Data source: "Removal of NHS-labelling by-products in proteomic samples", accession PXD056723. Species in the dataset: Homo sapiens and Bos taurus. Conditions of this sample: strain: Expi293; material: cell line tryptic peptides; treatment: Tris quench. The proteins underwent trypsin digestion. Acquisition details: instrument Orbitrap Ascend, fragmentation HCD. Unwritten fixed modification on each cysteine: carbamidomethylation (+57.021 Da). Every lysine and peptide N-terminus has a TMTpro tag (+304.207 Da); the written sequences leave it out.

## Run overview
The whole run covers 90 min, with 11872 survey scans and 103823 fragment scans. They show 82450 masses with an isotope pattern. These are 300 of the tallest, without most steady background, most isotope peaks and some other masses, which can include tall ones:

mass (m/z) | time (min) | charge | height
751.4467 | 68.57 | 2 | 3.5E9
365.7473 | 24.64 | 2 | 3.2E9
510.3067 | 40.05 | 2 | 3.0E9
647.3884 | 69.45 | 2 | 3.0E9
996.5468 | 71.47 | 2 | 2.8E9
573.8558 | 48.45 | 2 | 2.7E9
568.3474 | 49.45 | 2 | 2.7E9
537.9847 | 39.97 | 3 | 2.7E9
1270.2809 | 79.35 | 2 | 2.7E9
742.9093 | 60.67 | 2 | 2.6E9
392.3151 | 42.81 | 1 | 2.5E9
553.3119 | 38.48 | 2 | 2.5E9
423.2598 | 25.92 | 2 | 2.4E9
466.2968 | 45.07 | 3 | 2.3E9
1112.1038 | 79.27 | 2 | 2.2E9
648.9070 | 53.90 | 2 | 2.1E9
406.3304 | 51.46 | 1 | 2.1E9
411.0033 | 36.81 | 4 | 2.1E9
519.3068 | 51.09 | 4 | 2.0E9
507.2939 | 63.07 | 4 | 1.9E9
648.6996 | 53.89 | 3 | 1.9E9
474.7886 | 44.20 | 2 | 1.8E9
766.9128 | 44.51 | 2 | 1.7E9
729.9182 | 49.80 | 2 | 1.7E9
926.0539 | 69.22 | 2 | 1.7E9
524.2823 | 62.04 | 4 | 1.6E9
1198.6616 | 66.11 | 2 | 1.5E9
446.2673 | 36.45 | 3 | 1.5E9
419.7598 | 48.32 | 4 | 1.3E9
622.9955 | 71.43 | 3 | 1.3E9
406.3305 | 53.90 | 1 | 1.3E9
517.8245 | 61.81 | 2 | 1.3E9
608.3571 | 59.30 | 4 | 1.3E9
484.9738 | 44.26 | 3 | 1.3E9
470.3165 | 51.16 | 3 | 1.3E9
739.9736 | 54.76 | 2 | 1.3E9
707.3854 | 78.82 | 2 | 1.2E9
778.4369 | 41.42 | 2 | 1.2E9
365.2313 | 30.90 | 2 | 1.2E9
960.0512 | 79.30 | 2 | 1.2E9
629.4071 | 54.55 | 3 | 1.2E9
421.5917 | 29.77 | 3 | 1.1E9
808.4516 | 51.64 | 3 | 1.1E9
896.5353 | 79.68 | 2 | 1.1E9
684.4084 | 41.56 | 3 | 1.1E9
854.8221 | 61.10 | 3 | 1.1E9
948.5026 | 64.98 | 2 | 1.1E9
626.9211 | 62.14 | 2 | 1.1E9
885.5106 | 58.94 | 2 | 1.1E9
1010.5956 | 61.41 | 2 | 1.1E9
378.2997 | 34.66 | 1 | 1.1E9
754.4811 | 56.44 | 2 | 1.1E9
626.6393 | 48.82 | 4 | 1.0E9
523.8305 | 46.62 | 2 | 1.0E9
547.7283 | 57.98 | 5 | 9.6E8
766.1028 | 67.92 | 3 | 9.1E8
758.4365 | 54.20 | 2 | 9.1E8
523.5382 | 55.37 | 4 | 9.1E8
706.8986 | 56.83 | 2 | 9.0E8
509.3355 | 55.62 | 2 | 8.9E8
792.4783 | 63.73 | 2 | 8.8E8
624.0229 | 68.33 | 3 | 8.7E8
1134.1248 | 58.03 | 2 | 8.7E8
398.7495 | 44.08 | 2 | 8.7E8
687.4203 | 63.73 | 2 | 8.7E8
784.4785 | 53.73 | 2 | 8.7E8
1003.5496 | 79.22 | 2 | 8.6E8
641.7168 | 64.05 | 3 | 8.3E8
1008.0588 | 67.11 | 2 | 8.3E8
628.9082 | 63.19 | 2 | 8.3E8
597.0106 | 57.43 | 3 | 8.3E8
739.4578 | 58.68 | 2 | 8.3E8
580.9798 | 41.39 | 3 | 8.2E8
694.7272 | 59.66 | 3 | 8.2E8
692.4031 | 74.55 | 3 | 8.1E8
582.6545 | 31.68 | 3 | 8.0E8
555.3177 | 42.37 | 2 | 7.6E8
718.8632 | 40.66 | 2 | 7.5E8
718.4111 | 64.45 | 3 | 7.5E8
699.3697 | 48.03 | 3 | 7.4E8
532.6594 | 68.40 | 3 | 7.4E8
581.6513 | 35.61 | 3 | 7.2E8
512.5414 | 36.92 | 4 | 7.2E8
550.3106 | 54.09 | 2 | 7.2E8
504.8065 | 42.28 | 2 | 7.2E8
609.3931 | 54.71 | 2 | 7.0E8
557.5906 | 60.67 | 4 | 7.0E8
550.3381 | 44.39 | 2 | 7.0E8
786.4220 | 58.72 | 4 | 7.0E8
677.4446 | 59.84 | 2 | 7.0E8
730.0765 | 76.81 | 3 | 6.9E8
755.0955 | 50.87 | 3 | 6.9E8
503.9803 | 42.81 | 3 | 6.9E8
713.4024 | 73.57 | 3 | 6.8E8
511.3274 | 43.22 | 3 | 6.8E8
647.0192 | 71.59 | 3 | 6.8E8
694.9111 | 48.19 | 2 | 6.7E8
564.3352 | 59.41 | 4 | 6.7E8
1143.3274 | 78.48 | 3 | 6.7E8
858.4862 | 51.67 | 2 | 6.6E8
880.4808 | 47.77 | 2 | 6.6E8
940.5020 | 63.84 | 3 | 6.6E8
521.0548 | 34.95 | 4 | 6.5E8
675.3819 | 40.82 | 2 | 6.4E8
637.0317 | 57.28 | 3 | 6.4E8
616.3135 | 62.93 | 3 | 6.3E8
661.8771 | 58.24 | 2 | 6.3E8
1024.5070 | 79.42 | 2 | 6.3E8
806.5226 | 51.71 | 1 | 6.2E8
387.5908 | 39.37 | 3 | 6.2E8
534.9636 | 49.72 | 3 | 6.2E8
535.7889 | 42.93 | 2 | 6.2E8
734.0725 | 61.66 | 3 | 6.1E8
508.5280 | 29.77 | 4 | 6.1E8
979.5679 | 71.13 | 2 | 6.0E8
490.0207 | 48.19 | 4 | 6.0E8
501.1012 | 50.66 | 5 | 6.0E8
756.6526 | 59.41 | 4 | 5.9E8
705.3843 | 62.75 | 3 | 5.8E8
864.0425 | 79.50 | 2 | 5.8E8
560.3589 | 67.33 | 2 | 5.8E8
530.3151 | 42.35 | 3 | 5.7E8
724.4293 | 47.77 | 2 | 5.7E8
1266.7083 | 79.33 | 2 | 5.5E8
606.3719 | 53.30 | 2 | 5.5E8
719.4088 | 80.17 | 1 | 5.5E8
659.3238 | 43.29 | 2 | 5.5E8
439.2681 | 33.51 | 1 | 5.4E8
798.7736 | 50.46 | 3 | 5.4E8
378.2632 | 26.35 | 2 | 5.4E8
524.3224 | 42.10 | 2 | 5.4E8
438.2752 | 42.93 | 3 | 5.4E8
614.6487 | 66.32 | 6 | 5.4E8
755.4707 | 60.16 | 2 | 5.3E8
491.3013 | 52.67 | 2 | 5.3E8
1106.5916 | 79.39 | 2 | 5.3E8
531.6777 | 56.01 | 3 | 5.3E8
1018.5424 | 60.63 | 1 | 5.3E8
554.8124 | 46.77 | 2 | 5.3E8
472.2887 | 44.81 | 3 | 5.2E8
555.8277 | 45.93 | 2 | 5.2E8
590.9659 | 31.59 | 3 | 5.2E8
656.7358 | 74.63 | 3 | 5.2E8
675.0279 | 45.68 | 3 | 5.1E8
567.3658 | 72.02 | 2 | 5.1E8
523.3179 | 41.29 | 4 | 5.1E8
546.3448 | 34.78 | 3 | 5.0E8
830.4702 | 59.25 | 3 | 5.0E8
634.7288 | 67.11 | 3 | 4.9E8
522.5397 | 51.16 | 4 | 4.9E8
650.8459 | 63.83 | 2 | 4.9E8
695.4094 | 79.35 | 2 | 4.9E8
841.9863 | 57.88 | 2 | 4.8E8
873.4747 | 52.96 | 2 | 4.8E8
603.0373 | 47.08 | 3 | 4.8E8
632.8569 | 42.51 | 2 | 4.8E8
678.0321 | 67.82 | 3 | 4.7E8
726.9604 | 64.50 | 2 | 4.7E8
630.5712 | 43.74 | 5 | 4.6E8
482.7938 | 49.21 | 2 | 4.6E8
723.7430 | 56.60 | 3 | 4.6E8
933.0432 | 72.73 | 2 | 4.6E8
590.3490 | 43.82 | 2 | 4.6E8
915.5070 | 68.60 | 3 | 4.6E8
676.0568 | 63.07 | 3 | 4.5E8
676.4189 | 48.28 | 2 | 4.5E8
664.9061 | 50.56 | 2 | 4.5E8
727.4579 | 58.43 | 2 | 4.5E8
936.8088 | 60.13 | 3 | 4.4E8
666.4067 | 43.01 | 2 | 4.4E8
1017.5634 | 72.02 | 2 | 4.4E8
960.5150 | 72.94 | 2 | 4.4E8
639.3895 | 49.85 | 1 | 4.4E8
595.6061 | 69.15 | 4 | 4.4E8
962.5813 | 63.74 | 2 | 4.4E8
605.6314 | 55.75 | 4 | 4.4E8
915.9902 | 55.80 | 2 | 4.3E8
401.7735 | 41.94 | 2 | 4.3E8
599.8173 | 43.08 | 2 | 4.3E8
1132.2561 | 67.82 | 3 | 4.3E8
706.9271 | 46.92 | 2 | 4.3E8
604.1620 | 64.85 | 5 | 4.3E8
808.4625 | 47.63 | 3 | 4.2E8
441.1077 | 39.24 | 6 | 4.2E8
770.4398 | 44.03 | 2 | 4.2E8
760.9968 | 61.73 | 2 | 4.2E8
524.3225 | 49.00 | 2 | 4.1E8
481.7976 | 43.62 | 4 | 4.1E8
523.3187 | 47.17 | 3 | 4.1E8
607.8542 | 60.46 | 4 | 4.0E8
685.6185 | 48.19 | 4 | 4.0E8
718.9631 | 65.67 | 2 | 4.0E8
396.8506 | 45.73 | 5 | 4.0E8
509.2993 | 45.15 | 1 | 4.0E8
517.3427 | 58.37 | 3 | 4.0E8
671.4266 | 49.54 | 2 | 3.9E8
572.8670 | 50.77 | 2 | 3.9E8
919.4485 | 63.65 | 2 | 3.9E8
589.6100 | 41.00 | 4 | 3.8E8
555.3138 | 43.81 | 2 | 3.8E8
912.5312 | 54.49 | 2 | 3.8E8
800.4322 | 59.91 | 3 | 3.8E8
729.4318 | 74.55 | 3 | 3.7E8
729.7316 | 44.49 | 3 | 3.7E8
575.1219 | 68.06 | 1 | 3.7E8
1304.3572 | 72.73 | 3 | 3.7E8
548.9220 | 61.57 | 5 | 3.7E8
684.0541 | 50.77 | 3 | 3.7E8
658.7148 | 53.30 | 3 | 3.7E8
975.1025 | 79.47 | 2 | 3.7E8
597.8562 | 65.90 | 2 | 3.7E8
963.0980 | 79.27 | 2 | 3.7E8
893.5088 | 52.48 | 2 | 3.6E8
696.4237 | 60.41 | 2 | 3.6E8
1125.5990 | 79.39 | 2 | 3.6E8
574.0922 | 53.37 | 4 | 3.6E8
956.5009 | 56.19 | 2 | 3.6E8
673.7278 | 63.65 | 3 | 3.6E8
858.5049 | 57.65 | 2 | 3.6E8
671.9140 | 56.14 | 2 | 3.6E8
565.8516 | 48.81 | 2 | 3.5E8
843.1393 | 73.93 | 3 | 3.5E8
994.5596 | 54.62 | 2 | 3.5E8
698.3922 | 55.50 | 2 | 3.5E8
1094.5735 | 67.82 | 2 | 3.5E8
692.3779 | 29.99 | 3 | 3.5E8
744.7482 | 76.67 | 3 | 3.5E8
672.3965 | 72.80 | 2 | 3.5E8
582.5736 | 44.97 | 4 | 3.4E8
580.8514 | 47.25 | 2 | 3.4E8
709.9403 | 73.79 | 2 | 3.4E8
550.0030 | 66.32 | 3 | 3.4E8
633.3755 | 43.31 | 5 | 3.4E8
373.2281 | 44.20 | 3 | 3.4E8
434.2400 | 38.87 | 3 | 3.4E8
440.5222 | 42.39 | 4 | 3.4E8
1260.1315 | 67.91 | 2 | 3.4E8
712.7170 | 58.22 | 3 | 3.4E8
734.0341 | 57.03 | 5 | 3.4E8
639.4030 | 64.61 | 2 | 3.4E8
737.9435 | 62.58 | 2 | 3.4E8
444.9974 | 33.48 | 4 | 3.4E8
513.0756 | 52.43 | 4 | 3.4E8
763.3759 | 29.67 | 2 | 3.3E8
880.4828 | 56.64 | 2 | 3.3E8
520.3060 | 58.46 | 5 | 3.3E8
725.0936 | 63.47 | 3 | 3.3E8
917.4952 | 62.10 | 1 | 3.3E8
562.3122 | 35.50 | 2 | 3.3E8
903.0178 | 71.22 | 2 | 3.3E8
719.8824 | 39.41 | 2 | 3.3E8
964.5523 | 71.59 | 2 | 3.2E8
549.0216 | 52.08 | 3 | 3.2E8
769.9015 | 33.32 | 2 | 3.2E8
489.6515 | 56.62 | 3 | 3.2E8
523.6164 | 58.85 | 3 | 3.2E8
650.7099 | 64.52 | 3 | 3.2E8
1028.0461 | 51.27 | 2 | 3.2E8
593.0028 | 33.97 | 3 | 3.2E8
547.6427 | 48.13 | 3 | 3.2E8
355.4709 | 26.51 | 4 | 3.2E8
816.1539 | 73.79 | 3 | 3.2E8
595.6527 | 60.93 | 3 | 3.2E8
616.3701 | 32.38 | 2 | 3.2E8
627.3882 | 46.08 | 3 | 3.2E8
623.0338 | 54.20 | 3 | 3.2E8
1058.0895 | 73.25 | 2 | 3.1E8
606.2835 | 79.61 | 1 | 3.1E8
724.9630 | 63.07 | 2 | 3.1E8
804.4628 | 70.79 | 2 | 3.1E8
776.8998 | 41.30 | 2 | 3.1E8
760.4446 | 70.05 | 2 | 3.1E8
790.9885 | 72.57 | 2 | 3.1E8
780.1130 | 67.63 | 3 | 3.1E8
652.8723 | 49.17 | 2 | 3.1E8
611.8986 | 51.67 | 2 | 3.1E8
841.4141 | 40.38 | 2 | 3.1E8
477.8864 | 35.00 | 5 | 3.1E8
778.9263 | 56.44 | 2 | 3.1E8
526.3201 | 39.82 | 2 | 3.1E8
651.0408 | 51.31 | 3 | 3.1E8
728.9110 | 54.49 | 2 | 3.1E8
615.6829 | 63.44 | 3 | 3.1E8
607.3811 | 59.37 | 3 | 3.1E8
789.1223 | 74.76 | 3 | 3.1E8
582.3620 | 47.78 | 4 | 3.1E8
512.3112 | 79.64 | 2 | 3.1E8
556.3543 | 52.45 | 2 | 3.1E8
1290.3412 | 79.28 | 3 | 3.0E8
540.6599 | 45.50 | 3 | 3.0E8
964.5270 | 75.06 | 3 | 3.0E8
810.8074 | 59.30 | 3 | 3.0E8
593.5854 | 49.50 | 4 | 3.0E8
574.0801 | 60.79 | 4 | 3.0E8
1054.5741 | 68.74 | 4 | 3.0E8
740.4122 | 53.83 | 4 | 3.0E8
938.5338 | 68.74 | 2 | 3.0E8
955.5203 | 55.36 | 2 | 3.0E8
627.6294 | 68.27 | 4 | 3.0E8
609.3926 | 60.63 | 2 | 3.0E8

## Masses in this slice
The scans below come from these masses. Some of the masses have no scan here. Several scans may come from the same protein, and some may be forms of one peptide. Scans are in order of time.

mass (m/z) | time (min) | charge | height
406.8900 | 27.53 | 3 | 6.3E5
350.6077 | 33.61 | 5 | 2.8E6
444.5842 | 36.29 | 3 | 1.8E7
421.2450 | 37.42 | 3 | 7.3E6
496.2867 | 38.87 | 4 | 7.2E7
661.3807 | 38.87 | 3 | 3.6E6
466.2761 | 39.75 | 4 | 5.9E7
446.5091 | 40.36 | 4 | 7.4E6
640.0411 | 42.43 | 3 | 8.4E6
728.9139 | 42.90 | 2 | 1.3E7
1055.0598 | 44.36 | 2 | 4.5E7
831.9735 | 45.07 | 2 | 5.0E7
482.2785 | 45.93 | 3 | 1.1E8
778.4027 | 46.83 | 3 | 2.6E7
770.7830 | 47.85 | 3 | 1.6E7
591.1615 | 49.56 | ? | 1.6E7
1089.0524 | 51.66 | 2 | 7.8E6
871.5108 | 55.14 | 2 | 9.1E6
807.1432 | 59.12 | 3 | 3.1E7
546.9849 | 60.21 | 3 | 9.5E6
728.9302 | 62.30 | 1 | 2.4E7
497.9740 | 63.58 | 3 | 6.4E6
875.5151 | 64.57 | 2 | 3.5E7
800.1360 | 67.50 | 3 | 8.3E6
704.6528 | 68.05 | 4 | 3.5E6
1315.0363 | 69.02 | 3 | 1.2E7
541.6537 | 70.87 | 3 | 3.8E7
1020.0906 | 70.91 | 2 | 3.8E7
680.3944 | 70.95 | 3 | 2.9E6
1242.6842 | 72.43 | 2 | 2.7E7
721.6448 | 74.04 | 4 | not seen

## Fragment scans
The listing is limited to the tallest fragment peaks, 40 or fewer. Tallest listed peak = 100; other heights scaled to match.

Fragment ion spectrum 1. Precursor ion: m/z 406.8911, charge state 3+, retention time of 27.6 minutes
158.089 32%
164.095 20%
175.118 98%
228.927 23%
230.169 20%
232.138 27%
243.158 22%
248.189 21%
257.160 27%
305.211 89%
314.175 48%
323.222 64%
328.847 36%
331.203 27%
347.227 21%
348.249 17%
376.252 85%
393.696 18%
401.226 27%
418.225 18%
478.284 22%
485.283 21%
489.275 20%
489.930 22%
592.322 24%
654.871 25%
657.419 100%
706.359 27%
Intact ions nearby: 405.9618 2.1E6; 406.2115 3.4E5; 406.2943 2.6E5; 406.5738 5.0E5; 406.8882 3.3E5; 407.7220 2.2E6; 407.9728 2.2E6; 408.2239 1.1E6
Possible sequences:
1. AHNNFVGR (confidence 99%)
From: Insulin-like growth factor 2 mRNA-binding protein 1 (IGF2BP1, Q9NZI8) (or a close relative)
Peak identities:
mz,ion
158.09,y1-NH3
175.12,y1
232.14,y2
257.16,b2++
305.21,whole tag
314.18,b3++
331.20,y3
376.25,b1
401.23,precursor-NH3+++
478.28,y4
592.32,y5
706.36,y6

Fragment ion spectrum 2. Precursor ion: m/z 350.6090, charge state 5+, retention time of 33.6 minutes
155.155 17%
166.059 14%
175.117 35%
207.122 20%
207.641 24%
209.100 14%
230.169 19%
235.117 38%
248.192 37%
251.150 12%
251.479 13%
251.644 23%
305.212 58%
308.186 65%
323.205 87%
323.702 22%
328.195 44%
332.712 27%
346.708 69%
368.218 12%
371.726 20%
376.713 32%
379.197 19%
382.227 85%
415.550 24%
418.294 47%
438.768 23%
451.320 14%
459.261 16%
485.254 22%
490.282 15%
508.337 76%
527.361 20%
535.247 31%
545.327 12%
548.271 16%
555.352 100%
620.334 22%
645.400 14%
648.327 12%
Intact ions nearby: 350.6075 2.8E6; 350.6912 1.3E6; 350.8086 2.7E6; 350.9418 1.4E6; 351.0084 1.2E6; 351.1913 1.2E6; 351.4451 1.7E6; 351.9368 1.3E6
Possible sequences:
1. LHHALMPHGK (confidence 99%)
From: NADH dehydrogenase [ubiquinone] 1 alpha subcomplex subunit 9, mitochondrial (NDUFA9, Q16795)
Peak identities:
mz,ion
207.12,internal-PH-CO
209.10,internal-HA
235.12,internal-PH
305.21,whole tag
323.21,y3++
346.71,b3++
371.73,y4++
382.23,b4++
418.29,b1
438.77,b5++
451.32,y1
508.34,y2
527.36,a2
555.35,b2
645.40,y3

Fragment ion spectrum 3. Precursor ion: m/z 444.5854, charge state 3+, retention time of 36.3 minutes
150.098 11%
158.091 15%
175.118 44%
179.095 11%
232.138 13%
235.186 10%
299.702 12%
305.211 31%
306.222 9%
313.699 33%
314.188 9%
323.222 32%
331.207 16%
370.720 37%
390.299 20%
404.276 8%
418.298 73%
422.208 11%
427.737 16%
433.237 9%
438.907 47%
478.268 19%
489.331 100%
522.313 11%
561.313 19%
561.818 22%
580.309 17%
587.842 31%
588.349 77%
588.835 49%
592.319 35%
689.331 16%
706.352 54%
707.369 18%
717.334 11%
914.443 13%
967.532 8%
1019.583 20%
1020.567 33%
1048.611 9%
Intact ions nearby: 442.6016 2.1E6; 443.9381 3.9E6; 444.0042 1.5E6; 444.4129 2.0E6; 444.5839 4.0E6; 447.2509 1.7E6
Against scan 1, the neutral mass is about 113.08 Da heavier. Recurring here: that scan's y1, y2, y3, y5 and y6. Shifted by that mass, divided by the ion's charge: scan 1's b1 to 489.33 (b2 here), b2++ to 313.70 (b3++ here), b3++ to 370.72 (b4++ here).
Possible sequences:
1. LAHNNFVGR (confidence 99%)
From: Insulin-like growth factor 2 mRNA-binding protein 1 (IGF2BP1, Q9NZI8) (or a close relative)
Peak identities:
mz,ion
158.09,y1-NH3
175.12,y1
232.14,y2
305.21,whole tag
313.70,b3++
314.19,y3-NH3
331.21,y3
370.72,b4++
390.30,a1
418.30,b1
422.21,y7++
427.74,b5++
438.91,precursor-NH3+++
478.27,y4
489.33,b2
592.32,y5
689.33,y6-NH3
706.35,y6
914.44,y8

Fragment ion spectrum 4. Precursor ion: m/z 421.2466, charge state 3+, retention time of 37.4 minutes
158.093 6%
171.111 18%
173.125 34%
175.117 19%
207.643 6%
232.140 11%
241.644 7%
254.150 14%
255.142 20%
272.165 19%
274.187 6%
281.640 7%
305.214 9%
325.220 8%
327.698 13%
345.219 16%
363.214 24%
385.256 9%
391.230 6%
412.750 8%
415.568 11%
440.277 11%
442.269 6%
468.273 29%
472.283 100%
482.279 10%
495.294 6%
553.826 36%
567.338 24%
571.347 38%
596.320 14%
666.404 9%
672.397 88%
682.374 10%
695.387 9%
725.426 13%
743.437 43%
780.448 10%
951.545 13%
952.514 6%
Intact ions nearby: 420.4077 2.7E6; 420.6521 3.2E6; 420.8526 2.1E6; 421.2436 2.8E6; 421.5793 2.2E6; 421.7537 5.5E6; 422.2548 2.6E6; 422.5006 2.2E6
Possible sequences:
1. YVVNHLGR (confidence 99%)
From: NADH dehydrogenase [ubiquinone] 1 alpha subcomplex subunit 9, mitochondrial (NDUFA9, Q16795)
Peak identities:
mz,ion
158.09,y1-NH3
175.12,y1
232.14,y2
241.64,y4++
345.22,y3
415.57,precursor-NH3+++
440.28,a1
468.27,b1
482.28,y4
567.34,b2
596.32,y5
666.40,b3
695.39,y6
780.45,b4

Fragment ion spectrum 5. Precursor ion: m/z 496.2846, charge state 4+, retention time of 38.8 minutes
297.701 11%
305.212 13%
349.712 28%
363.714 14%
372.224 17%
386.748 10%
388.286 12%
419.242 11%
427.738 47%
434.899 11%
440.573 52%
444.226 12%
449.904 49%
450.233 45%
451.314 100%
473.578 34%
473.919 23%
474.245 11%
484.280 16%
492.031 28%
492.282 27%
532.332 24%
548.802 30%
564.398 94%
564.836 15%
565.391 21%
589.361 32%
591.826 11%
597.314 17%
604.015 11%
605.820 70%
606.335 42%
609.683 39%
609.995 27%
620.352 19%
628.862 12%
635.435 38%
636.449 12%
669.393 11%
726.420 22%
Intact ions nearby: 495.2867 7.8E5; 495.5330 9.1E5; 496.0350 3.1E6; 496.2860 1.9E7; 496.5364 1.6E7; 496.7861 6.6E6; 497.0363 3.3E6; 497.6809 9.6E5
Possible sequences:
1. LNGHQLENHALK (confidence 99%)
From: Insulin-like growth factor 2 mRNA-binding protein 1 (IGF2BP1, Q9NZI8)
Peak identities:
mz,ion
305.21,whole tag
363.71,b4++
386.75,y4++
427.74,b5++
449.90,b9+++
451.31,y1
473.58,b10+++
484.28,b6++
492.03,precursor-NH3++++
492.28,precursor-NH3++++ M+1
532.33,b2
548.80,b7++
564.40,y2
564.84,y7++
589.36,b3
597.31,b8-NH3++
605.82,b8++
620.35,y8-NH3++
628.86,y8++
635.44,y3
726.42,b4

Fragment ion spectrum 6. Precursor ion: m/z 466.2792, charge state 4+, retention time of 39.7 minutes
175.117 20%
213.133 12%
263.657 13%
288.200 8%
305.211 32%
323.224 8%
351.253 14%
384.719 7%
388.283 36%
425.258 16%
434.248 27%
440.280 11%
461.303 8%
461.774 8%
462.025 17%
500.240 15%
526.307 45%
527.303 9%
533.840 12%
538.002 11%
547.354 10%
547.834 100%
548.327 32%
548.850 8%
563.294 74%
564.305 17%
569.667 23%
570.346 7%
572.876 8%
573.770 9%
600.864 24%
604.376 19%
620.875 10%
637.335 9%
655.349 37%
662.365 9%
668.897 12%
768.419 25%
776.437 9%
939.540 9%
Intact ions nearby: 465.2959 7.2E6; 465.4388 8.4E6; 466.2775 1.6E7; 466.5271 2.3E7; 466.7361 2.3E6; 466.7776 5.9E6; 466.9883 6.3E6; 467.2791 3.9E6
Possible sequences:
1. EEVKLETHIR (confidence 99%)
From: Insulin-like growth factor 2 mRNA-binding protein 1 (IGF2BP1, Q9NZI8)
Peak identities:
mz,ion
175.12,y1
213.13,y3++
263.66,y4++
288.20,y2
305.21,whole tag
384.72,y6++
425.26,y3
461.77,precursor-H2O++++
462.03,precursor-NH3++++
526.31,y4
547.83,b4++
563.29,b2
600.86,y7++
604.38,b5++
637.34,y5-H2O
655.35,y5
662.37,b3
668.90,b6++

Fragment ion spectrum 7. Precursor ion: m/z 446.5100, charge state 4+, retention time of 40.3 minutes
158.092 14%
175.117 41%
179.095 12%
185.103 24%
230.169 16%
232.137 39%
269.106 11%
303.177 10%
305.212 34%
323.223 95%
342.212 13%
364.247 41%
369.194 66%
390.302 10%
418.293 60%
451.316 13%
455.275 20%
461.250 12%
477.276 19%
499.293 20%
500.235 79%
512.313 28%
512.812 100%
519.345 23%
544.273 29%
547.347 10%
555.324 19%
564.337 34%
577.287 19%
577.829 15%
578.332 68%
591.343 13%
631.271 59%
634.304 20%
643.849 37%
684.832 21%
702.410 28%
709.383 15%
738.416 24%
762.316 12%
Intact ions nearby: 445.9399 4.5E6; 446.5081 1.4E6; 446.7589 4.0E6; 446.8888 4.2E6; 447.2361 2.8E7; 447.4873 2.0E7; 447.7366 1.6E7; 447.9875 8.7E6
Possible sequences:
1. LETHIRVPASAAGR via the M+1 peak (confidence 99%)
From: Insulin-like growth factor 2 mRNA-binding protein 1 (IGF2BP1, Q9NZI8)
Peak identities:
mz,ion
158.09,y1-NH3
175.12,y1
179.10,y4-NH3++
232.14,y2
303.18,y3
305.21,whole tag
390.30,a1
418.29,b1
461.25,y5
499.29,y10++
519.35,a2
547.35,b2

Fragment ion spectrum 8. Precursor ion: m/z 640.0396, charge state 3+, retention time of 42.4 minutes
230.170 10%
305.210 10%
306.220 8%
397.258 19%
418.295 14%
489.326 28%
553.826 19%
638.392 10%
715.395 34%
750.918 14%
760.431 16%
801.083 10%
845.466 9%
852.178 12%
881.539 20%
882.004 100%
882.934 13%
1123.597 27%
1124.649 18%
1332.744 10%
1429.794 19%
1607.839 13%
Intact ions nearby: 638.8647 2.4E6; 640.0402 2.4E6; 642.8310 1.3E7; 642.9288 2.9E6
Possible sequences:
1. IAPPETPDSKVR (confidence 90%)
From: Insulin-like growth factor 2 mRNA-binding protein 1 (IGF2BP1, Q9NZI8)
Peak identities:
mz,ion
305.21,whole tag
397.26,y4++
418.30,b1
489.33,b2
553.83,y7++
715.40,y10++
750.92,y11++
1332.74,y9
1429.79,y10

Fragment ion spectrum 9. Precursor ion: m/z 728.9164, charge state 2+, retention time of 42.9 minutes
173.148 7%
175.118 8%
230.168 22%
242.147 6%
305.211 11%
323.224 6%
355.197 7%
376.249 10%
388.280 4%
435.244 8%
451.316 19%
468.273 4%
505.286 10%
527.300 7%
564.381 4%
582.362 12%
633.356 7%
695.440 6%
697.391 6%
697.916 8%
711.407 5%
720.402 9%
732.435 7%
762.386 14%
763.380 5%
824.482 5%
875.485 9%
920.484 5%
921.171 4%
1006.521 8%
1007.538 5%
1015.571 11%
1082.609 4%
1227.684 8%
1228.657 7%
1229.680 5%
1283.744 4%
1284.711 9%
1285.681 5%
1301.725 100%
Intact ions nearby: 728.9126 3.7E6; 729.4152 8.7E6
Possible sequences:
1. AEQEIMK (confidence 99%)
From: Insulin-like growth factor 2 mRNA-binding protein 1 (IGF2BP1, Q9NZI8)
Peak identities:
mz,ion
305.21,whole tag
376.25,b1
451.32,y1
468.27,y5-NH3++
505.29,b2
582.36,y2
633.36,b3
695.44,y3
720.40,precursor-NH3++
762.39,b4
824.48,y4
875.49,b5
1006.52,b6

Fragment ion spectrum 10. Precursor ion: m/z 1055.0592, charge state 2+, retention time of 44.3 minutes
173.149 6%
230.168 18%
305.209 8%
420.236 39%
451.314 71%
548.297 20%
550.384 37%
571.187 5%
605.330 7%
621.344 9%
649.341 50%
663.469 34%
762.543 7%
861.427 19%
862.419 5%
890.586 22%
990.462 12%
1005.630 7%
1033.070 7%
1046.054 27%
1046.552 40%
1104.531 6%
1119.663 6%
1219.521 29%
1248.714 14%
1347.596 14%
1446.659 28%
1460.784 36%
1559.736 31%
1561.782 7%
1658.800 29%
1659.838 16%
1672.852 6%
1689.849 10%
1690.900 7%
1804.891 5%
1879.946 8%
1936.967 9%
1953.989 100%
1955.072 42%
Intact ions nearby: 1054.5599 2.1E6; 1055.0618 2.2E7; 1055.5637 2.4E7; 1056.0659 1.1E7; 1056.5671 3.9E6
Possible sequences:
1. DQTPDENDQVIVK (confidence 99%)
From: Insulin-like growth factor 2 mRNA-binding protein 1 (IGF2BP1, Q9NZI8)
Peak identities:
mz,ion
420.24,b1
451.31,y1
548.30,b2
550.38,y2
621.34,a3
649.34,b3
663.47,y3
762.54,y4
861.43,b5
890.59,y5
990.46,b6
1005.63,y6
1046.05,precursor-H2O++
1046.55,precursor-NH3++
1104.53,b7
1119.66,y7
1219.52,b8
1248.71,y8
1347.60,b9
1446.66,b10
1460.78,y10
1559.74,b11
1658.80,b12
1672.85,y12-NH3

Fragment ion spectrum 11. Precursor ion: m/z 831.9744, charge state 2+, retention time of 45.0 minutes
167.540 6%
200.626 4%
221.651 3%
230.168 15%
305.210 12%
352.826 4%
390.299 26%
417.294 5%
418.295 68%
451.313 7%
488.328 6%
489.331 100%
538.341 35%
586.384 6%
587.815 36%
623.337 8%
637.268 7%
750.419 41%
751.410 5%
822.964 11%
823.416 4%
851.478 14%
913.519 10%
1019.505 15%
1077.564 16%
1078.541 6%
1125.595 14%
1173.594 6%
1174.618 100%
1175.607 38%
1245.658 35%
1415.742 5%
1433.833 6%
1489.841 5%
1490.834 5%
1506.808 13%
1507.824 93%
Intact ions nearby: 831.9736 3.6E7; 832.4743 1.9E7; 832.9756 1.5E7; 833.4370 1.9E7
Compared with scan 8, the neutral mass is about 255.16 Da lighter. Shared peaks include that scan's b1 and b2. Moved by the same mass, divided by the ion's charge: that scan's y9 to 1077.56 (y7 here), y10 to 1174.62 (y8 here), y10++ to 587.82 (y8++ here), y11++ to 623.34 (y9++ here).
Possible sequences:
1. IAPPETPDSK (confidence 99%)
From: Insulin-like growth factor 2 mRNA-binding protein 1 (IGF2BP1, Q9NZI8)
Peak identities:
mz,ion
305.21,whole tag
390.30,a1
418.30,b1
451.31,y1
489.33,b2
538.34,y2
586.38,b3
587.82,y8++
623.34,y9++
750.42,y4
822.96,precursor-H2O++
851.48,y5
913.52,b6
1077.56,y7
1125.60,b8
1174.62,y8
1245.66,y9

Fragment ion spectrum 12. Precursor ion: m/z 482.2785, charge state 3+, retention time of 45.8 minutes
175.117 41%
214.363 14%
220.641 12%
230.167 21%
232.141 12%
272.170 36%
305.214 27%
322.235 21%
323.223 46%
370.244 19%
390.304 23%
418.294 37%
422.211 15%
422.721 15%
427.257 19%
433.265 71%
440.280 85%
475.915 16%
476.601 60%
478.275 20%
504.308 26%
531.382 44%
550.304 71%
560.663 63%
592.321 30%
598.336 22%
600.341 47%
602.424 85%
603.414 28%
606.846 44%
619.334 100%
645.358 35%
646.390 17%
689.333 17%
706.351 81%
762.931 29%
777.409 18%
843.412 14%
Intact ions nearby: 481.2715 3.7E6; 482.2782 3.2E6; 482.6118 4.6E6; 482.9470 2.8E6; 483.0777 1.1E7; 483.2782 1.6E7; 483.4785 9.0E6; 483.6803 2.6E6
Against scan 3, this peptide measures about 113.08 Da heavier. Recurring here: scan 3's b1, y1, y2, y4, y5, y6 and y7++. Shifted by that mass, divided by the ion's charge: that scan's b2 to 602.42 (b3 here), b3++ to 370.24 (b4++ here), b4++ to 427.26 (b5++ here).
Possible sequences:
1. ILAHNNFVGR (confidence 99%)
From: Insulin-like growth factor 2 mRNA-binding protein 1 (IGF2BP1, Q9NZI8) (or a close relative)
Peak identities:
mz,ion
175.12,y1
232.14,y2
305.21,whole tag
370.24,b4++
390.30,a1
418.29,b1
422.21,y7++
427.26,b5++
476.60,precursor-NH3+++
478.28,y4
531.38,b2
592.32,y5
598.34,b8-H2O++
602.42,b3
689.33,y6-NH3
706.35,y6
843.41,y7

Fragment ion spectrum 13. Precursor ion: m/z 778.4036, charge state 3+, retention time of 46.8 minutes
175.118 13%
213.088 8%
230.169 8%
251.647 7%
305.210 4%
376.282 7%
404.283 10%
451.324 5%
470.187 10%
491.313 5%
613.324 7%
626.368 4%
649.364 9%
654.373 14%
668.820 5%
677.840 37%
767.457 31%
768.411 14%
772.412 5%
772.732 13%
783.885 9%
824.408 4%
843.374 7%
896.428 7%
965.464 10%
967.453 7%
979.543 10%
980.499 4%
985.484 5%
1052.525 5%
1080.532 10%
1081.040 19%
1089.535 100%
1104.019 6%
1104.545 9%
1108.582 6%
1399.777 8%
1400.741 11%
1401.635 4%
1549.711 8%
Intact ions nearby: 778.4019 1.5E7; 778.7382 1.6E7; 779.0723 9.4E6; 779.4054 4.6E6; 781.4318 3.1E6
Possible sequences:
1. VSYIPDEQIAQGPENGRR (confidence 90%)
From: Insulin-like growth factor 2 mRNA-binding protein 1 (IGF2BP1, Q9NZI8)
Peak identities:
mz,ion
175.12,y1
213.09,internal-PD
251.65,y4++
376.28,a1
404.28,b1
470.19,internal-PDEQ
491.31,b2
613.32,y11++
654.37,b3
677.84,y12++
767.46,b4
772.41,precursor-H2O+++
772.73,precursor-NH3+++
783.89,y14++
896.43,y8-NH3
965.46,y17++
967.45,y9-NH3
979.54,b6
1108.58,b7
1549.71,y14-NH3

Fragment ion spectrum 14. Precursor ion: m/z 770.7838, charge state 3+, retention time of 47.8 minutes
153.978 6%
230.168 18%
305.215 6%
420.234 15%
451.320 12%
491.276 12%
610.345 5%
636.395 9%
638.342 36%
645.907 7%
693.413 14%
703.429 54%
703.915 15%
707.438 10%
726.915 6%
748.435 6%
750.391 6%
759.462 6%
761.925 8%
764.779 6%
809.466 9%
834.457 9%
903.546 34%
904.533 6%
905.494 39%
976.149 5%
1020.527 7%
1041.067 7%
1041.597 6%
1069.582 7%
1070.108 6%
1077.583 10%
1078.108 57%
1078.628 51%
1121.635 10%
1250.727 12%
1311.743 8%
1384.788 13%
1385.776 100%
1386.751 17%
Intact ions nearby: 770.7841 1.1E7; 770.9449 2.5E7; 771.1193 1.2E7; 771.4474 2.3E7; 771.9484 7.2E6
Possible sequences:
1. GIVNAVKDPDANGK (confidence 90%)
From: NADH dehydrogenase [ubiquinone] 1 alpha subcomplex subunit 9, mitochondrial (NDUFA9, Q16795)
Peak identities:
mz,ion
305.22,whole tag
451.32,y1
645.91,b7++
693.41,y4
703.43,b8++
726.92,y8++
759.46,b5
764.78,precursor-H2O+++
809.47,b10++
905.49,y6
1020.53,y7
Probable second peptide in the scan: DAFPVAGQK (2+, m/z 770.95): b2 491.28, y3 636.40, b3 638.34, b5 834.46, y6 903.55

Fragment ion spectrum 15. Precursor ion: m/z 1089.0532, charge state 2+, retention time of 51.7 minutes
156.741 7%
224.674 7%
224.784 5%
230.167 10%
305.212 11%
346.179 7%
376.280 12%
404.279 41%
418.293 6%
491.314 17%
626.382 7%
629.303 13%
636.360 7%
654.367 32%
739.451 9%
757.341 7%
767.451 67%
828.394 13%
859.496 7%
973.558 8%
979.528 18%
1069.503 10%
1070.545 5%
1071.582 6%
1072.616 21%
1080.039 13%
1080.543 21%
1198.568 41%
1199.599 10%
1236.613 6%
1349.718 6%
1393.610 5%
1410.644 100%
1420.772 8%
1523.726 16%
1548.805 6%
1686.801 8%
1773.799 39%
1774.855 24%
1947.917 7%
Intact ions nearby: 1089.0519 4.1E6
Compared with scan 13, the neutral mass is about 156.10 Da lighter. Shared peaks include that scan's b1, b2, b3, b4 and b6.
Possible sequences:
1. VSYIPDEQIAQGPENGR (confidence 99%)
From: Insulin-like growth factor 2 mRNA-binding protein 1 (IGF2BP1, Q9NZI8)
Peak identities:
mz,ion
305.21,whole tag
346.18,y3
376.28,a1
404.28,b1
491.31,b2
626.38,a3
629.30,y6
636.36,b3-H2O
654.37,b3
757.34,y7
767.45,b4
828.39,y8
979.53,b6
1080.04,precursor-H2O++
1080.54,precursor-NH3++
1198.57,y11
1236.61,b8
1349.72,b9
1393.61,y13-NH3
1410.64,y13
1420.77,b10
1523.73,y14
1548.81,b11
1686.80,y15
1773.80,y16

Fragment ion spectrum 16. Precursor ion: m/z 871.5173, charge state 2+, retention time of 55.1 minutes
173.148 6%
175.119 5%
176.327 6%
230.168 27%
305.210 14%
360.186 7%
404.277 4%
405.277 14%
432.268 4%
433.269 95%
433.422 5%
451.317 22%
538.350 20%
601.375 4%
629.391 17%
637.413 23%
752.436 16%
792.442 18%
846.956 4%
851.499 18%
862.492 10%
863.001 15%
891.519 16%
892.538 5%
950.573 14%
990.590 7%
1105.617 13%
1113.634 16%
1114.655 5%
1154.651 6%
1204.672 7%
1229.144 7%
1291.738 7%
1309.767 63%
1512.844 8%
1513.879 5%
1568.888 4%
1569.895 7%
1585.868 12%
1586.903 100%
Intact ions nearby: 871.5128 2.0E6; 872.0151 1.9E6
Possible sequences:
1. QPVYVVDVSK (confidence 99%)
From: NADH dehydrogenase [ubiquinone] 1 alpha subcomplex subunit 9, mitochondrial (NDUFA9, Q16795)
Peak identities:
mz,ion
305.21,whole tag
360.19,internal-PVY
405.28,a1
433.27,b1
451.32,y1
538.35,y2
629.39,b3
637.41,y3
752.44,y4
792.44,b4
851.50,y5
862.49,precursor-H2O++
863.00,precursor-NH3++
891.52,b5
950.57,y6
990.59,b6
1105.62,b7
1113.63,y7
1204.67,b8
1291.74,b9
1309.77,y9

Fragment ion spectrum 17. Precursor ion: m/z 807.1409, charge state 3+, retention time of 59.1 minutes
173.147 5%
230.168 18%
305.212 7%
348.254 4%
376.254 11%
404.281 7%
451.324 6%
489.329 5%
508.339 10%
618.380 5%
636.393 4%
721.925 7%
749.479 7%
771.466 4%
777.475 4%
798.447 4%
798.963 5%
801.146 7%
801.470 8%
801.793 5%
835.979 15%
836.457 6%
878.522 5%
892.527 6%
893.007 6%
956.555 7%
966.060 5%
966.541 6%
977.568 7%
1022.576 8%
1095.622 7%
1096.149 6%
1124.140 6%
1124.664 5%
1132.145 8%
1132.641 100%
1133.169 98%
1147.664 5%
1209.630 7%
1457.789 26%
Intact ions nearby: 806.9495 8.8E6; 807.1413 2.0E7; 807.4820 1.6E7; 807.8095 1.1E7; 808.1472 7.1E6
Possible sequences:
1. AIETFSGKVELQGK (confidence 99%)
From: Insulin-like growth factor 2 mRNA-binding protein 1 (IGF2BP1, Q9NZI8)
Peak identities:
mz,ion
305.21,whole tag
348.25,a1
376.25,b1
451.32,y1
489.33,b2
508.34,y2
618.38,b3
636.39,y3
721.93,b8++
749.48,y4
771.47,b9++
777.48,y9++
801.15,precursor-H2O+++
801.47,precursor-NH3+++
835.98,b10++
878.52,y5
892.53,b11++
893.01,y11-NH3++
956.56,b12++
966.06,y12++

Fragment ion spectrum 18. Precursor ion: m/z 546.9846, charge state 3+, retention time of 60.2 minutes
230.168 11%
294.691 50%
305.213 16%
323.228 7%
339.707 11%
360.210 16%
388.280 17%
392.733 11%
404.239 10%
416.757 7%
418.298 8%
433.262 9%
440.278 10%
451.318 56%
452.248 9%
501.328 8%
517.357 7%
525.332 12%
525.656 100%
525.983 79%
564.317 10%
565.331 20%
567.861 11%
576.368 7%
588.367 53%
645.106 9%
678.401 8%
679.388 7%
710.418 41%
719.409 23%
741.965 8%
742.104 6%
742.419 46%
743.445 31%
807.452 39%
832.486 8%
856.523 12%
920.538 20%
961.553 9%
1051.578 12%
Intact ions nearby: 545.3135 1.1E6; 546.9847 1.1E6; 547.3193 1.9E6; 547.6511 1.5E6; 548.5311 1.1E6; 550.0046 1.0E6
Possible sequences:
1. M[+15.9949]ILEIMHK (confidence 99%)
From: Insulin-like growth factor 2 mRNA-binding protein 1 (IGF2BP1, Q9NZI8)
Peak identities:
mz,ion
294.69,y2++
305.21,whole tag
360.21,y3++
416.76,y4++
451.32,y1
452.25,b1
525.66,precursor-CH4SO+++
565.33,b2
588.37,y2
678.40,b3
719.41,y3
807.45,b4
832.49,y4
920.54,b5
961.55,y5
1051.58,b6

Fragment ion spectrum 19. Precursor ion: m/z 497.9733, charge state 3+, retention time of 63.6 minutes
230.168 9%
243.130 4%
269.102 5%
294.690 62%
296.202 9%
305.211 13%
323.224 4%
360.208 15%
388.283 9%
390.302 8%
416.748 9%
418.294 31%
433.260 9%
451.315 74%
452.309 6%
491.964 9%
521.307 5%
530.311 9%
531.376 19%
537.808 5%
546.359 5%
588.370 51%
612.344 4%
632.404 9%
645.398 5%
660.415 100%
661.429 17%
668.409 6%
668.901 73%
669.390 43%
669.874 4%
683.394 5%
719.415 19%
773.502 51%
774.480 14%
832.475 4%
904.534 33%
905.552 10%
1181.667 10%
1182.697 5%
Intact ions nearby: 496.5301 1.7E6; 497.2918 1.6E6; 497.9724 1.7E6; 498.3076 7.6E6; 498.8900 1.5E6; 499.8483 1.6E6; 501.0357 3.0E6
Against scan 18, this peptide measures about 147.03 Da lighter. The peaks in common include that scan's y1, y2, y2++, y3, y3++ and y4++. Moved by the same mass: scan 18's b2 to 418.29 (b1 here), b3 to 531.38 (b2 here), b4 to 660.42 (b3 here), b5 to 773.50 (b4 here), b6 to 904.53 (b5 here).
Possible sequences:
1. ILEIMHK (confidence 99%)
From: Insulin-like growth factor 2 mRNA-binding protein 1 (IGF2BP1, Q9NZI8) (or a close relative)
Peak identities:
mz,ion
243.13,internal-LE
269.10,internal-MH
294.69,y2++
305.21,whole tag
360.21,y3++
390.30,a1
416.75,y4++
418.29,b1
451.32,y1
491.96,precursor-H2O+++
521.31,b6++
531.38,b2
537.81,y6++
588.37,y2
660.42,b3
719.42,y3
773.50,b4
904.53,b5

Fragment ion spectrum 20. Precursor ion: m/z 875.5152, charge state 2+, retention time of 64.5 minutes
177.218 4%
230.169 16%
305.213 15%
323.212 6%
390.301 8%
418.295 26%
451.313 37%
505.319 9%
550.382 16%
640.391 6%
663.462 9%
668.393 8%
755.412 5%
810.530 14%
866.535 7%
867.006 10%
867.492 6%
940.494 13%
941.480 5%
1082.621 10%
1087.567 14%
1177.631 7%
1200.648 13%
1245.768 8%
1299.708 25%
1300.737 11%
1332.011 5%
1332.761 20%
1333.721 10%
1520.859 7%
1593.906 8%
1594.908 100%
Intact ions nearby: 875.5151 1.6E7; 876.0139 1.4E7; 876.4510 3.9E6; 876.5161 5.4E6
Possible sequences:
1. ISYSGQFLVK (confidence 99%)
From: Insulin-like growth factor 2 mRNA-binding protein 1 (IGF2BP1, Q9NZI8)
Peak identities:
mz,ion
390.30,a1
418.30,b1
451.31,y1
505.32,b2
550.38,y2
640.39,a3
663.46,y3
668.39,b3
755.41,b4
810.53,y4
867.01,precursor-NH3++
940.49,b6
1082.62,y7
1087.57,b7
1200.65,b8
1299.71,b9
1332.76,y9

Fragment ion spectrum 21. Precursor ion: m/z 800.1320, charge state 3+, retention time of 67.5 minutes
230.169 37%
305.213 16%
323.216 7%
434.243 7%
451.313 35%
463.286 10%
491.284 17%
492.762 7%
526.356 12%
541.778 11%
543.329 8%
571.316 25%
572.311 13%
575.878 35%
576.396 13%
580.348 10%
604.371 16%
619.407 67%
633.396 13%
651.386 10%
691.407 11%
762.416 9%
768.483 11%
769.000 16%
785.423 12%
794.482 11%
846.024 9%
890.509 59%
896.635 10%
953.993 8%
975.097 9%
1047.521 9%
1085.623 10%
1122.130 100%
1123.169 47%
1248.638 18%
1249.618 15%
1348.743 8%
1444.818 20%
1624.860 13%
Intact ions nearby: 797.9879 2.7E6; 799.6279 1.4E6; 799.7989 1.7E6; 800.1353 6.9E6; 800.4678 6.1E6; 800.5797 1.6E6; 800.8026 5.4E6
Possible sequences:
1. WLSAEIEDVKPAK (confidence 99%)
From: NADH dehydrogenase [ubiquinone] 1 alpha subcomplex subunit 9, mitochondrial (NDUFA9, Q16795)
Peak identities:
mz,ion
305.21,whole tag
451.31,y1
463.29,a1
491.28,b1
526.36,y4++
575.88,y5++
604.37,b2
619.41,y3
633.40,y6++
691.41,b3
794.48,precursor-NH3+++
890.51,b10++
1248.64,b8

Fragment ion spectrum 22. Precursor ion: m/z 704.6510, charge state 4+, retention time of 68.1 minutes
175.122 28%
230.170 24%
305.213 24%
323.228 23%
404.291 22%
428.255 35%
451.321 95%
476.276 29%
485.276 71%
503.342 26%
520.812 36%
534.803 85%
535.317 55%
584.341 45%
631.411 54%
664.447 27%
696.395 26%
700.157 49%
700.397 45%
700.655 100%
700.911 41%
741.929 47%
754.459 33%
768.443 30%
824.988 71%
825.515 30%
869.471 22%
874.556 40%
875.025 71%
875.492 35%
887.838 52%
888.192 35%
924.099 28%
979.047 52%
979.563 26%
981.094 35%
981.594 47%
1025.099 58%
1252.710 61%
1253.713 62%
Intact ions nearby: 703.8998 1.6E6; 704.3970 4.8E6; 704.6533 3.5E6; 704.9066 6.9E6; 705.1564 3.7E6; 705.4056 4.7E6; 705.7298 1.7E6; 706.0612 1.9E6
Possible sequences:
1. VVQHSNVVINLIGRDWETK (confidence 99%)
From: NADH dehydrogenase [ubiquinone] 1 alpha subcomplex subunit 9, mitochondrial (NDUFA9, Q16795)
Peak identities:
mz,ion
305.21,whole tag
404.29,b1
428.26,b5++
451.32,y1
476.28,b6-H2O++
485.28,b6++
503.34,b2
534.80,b7++
584.34,b8++
631.41,b3
700.16,precursor-H2O++++
700.40,precursor-NH3++++
754.46,b11++
768.44,y10++

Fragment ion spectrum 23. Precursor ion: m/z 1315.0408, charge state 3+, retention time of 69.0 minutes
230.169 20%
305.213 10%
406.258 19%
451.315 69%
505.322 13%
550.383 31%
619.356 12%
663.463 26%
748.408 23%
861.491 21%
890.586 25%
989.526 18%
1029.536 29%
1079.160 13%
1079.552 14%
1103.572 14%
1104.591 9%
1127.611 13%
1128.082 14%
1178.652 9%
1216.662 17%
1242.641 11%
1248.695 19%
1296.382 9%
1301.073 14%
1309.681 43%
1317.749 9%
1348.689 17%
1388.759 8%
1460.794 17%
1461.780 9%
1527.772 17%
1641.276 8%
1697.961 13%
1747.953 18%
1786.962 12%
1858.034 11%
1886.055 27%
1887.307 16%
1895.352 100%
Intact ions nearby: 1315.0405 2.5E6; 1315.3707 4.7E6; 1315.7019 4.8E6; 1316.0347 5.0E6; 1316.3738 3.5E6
Compared with scan 10, this peptide measures about 1834.00 Da heavier. Recurring here: that scan's y1, y2, y3, y5, y8 and y10.
Possible sequences:
1. TVNELQNLTAAEVVVPRDQTPDENDQVIVK (confidence 99%)
From: Insulin-like growth factor 2 mRNA-binding protein 1 (IGF2BP1, Q9NZI8)
Peak identities:
mz,ion
305.21,whole tag
406.26,b1
451.32,y1
505.32,b2
550.38,y2
619.36,b3
663.46,y3
748.41,b4
861.49,b5
890.59,y5
1029.54,y15++
1103.57,b7
1127.61,b18++
1216.66,b8
1242.64,y19++
1248.70,y8
1388.76,b10
1460.79,y10
1786.96,b14
1858.03,a15
1886.06,b15

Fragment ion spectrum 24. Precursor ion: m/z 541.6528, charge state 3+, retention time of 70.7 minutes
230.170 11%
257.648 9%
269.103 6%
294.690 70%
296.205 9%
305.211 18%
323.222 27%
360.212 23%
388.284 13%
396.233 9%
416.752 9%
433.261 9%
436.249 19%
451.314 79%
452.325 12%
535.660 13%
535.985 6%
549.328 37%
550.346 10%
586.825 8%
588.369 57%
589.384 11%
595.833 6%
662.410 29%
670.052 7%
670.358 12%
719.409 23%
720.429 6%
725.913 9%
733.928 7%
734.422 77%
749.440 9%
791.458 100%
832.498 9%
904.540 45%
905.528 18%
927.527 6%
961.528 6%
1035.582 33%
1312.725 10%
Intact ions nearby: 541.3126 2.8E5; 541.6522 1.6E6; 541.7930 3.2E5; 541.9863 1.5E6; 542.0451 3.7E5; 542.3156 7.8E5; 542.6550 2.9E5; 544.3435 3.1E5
Compared with scan 18, this peptide measures about 16.00 Da lighter. Recurring here: that scan's y1, y2, y2++, y3, y3++, y4 and y4++. Moved by the same mass: scan 18's b1 to 436.25, b2 to 549.33, b3 to 662.41, b4 to 791.46, b5 to 904.54.
Possible sequences:
1. MILEIMHK (confidence 99%)
From: Insulin-like growth factor 2 mRNA-binding protein 1 (IGF2BP1, Q9NZI8)
Peak identities:
mz,ion
269.10,internal-MH
294.69,y2++
305.21,whole tag
360.21,y3++
416.75,y4++
436.25,b1
451.31,y1
535.66,precursor-H2O+++
535.99,precursor-NH3+++
549.33,b2
586.83,b7++
588.37,y2
662.41,b3
719.41,y3
791.46,b4
832.50,y4
904.54,b5
961.53,y5
1035.58,b6

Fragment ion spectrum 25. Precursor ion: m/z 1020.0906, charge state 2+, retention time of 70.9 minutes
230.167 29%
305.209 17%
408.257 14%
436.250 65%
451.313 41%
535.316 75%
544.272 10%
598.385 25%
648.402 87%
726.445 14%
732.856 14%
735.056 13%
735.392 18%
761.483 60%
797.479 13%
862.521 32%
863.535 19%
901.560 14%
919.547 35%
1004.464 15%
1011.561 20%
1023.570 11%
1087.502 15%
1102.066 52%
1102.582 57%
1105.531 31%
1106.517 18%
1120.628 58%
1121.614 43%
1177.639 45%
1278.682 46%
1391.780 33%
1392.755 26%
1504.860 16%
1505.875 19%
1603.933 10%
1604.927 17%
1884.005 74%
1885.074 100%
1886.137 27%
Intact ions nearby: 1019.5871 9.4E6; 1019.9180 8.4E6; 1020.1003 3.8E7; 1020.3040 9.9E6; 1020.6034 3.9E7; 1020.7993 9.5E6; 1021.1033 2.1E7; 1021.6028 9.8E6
Possible sequences:
1. MVIITGPPEAQFK (confidence 99%)
From: Insulin-like growth factor 2 mRNA-binding protein 1 (IGF2BP1, Q9NZI8) (or a close relative)
Peak identities:
mz,ion
305.21,whole tag
408.26,a1
436.25,b1
451.31,y1
535.32,b2
598.39,y2
648.40,b3
726.45,y3
761.48,b4
797.48,y4
862.52,b5
901.56,b6-H2O
919.55,b6
1011.56,precursor-NH3++
1023.57,y6
1120.63,y7
1177.64,y8
1278.68,y9
1391.78,y10
1504.86,y11
1505.88,y11 M+1
1603.93,y12
1604.93,y12 M+1

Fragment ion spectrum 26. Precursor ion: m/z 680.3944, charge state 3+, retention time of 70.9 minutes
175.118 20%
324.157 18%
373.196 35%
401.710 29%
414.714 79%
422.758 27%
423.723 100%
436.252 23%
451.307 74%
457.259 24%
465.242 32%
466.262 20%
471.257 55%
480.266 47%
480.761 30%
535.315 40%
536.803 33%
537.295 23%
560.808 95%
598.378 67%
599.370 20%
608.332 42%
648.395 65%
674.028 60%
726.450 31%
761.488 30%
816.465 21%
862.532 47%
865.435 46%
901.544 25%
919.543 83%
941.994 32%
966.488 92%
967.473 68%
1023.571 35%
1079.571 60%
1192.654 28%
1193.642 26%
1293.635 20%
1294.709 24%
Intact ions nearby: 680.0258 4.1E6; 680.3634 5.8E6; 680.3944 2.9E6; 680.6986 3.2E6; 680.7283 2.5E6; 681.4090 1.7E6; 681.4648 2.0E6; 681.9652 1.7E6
The same neutral mass as scan 25, at another charge and at about the same time. The peaks in common include that scan's b2, b3, b4, b5, b6, y2, y3 and y6.
Possible sequences:
1. MVIITGPPEAQFK (confidence 99%)
From: Insulin-like growth factor 2 mRNA-binding protein 1 (IGF2BP1, Q9NZI8) (or a close relative)
Peak identities:
mz,ion
436.25,b1
535.32,b2
560.81,y7++
598.38,y2
648.40,b3
726.45,y3
761.49,b4
862.53,b5
901.54,b6-H2O
919.54,b6
1023.57,y6

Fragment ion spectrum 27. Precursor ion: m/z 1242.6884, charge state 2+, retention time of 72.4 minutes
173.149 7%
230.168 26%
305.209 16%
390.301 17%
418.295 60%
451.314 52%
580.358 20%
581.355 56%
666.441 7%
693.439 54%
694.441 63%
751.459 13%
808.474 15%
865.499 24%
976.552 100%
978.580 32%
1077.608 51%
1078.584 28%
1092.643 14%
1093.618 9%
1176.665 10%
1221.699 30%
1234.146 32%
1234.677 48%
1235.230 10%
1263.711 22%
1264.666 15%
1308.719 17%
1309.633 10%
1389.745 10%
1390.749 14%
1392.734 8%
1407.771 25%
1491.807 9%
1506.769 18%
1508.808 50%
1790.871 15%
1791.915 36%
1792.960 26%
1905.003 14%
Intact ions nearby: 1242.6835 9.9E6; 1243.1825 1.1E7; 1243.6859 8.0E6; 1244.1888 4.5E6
Possible sequences:
1. LYIGNLNESVTPADLEK (confidence 99%)
From: Insulin-like growth factor 2 mRNA-binding protein 1 (IGF2BP1, Q9NZI8)
Peak identities:
mz,ion
305.21,whole tag
390.30,a1
418.30,b1
451.31,y1
580.36,y2
581.36,b2
666.44,a3
693.44,y3
694.44,b3
751.46,b4
808.47,y4
865.50,b5
976.55,y6
978.58,b6
1077.61,y7
1092.64,b7
1176.67,y8
1234.15,precursor-NH3++
1263.71,y9
1308.72,b9
1389.75,b10-H2O
1390.75,b10-NH3
1392.73,y10
1407.77,b10
1491.81,b11-NH3
1506.77,y11
1508.81,b11
1791.92,b14
1905.00,b15

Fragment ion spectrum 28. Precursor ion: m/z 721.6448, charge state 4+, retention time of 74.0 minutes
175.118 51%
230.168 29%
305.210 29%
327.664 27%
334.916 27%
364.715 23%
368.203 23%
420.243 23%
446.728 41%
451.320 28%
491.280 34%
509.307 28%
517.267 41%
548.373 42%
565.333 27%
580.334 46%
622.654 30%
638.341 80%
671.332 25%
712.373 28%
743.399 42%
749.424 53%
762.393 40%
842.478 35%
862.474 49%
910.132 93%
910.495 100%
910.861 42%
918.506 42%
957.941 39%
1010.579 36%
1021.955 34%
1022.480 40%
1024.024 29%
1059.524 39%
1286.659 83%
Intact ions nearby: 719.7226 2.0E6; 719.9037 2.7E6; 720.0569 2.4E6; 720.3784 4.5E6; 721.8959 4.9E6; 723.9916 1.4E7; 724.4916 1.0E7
Possible sequences:
1. DAFPEAIIVKPSDIFGREDR (confidence 90%)
From: NADH dehydrogenase [ubiquinone] 1 alpha subcomplex subunit 9, mitochondrial (NDUFA9, Q16795)
Peak identities:
mz,ion
175.12,y1
420.24,b1
446.73,y7++
491.28,b2
638.34,b3
749.42,y17+++
918.51,y13++
1010.58,y15++

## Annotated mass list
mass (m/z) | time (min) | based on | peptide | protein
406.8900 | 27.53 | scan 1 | AHNNFVGR | IGF2BP1 (or a close relative)
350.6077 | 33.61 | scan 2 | LHHALMPHGK | NDUFA9
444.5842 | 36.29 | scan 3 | LAHNNFVGR | IGF2BP1 (or a close relative)
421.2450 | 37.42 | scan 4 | YVVNHLGR | NDUFA9
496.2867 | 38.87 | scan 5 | LNGHQLENHALK | IGF2BP1
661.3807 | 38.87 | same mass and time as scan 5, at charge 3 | LNGHQLENHALK | IGF2BP1
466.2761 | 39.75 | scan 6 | EEVKLETHIR | IGF2BP1
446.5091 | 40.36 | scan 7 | LETHIRVPASAAGR via the M+1 peak | IGF2BP1
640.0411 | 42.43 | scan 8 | IAPPETPDSKVR | IGF2BP1
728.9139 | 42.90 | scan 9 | AEQEIMK | IGF2BP1
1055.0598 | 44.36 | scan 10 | DQTPDENDQVIVK | IGF2BP1
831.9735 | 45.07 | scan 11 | IAPPETPDSK | IGF2BP1
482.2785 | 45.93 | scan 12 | ILAHNNFVGR | IGF2BP1 (or a close relative)
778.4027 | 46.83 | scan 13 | VSYIPDEQIAQGPENGRR | IGF2BP1
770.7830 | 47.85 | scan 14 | GIVNAVKDPDANGK | NDUFA9
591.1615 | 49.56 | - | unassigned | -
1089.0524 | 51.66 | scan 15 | VSYIPDEQIAQGPENGR | IGF2BP1
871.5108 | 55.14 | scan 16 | QPVYVVDVSK | NDUFA9
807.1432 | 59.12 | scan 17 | AIETFSGKVELQGK | IGF2BP1
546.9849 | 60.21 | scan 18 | M[+15.9949]ILEIMHK | IGF2BP1
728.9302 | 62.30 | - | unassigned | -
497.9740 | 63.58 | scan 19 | ILEIMHK | IGF2BP1 (or a close relative)
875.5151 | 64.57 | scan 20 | ISYSGQFLVK | IGF2BP1
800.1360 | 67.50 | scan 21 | WLSAEIEDVKPAK | NDUFA9
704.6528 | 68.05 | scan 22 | VVQHSNVVINLIGRDWETK | NDUFA9
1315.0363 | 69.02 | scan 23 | TVNELQNLTAAEVVVPRDQTPDENDQVIVK | IGF2BP1
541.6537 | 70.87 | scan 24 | MILEIMHK | IGF2BP1
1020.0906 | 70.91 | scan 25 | MVIITGPPEAQFK | IGF2BP1 (or a close relative)
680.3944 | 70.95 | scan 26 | MVIITGPPEAQFK | IGF2BP1 (or a close relative)
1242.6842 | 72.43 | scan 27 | LYIGNLNESVTPADLEK | IGF2BP1
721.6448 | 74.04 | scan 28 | DAFPEAIIVKPSDIFGREDR | NDUFA9

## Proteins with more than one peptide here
- Scans 1, 3, 5, 6, 7, 8, 9, 10, 11, 12, 13, 15, 17, 18, 19, 20, 23, 24, 25, 26 and 27: 19 peptides of Insulin-like growth factor 2 mRNA-binding protein 1 (IGF2BP1, Q9NZI8). These scans cover residues 4-20, 27-36, 53-66, 139-168, 259-266, 281-290, 339-345, 441-465, 484-501 and 509-538 of its 577 residues. 5 of the peptides could also come from a close relative.
- Scans 2, 4, 14, 16, 21, 22 and 28: 7 peptides of NADH dehydrogenase [ubiquinone] 1 alpha subcomplex subunit 9, mitochondrial (NDUFA9, Q16795). These scans cover residues 36-45, 68-75, 119-137, 193-212, 238-261 and 361-373 of its 377 residues.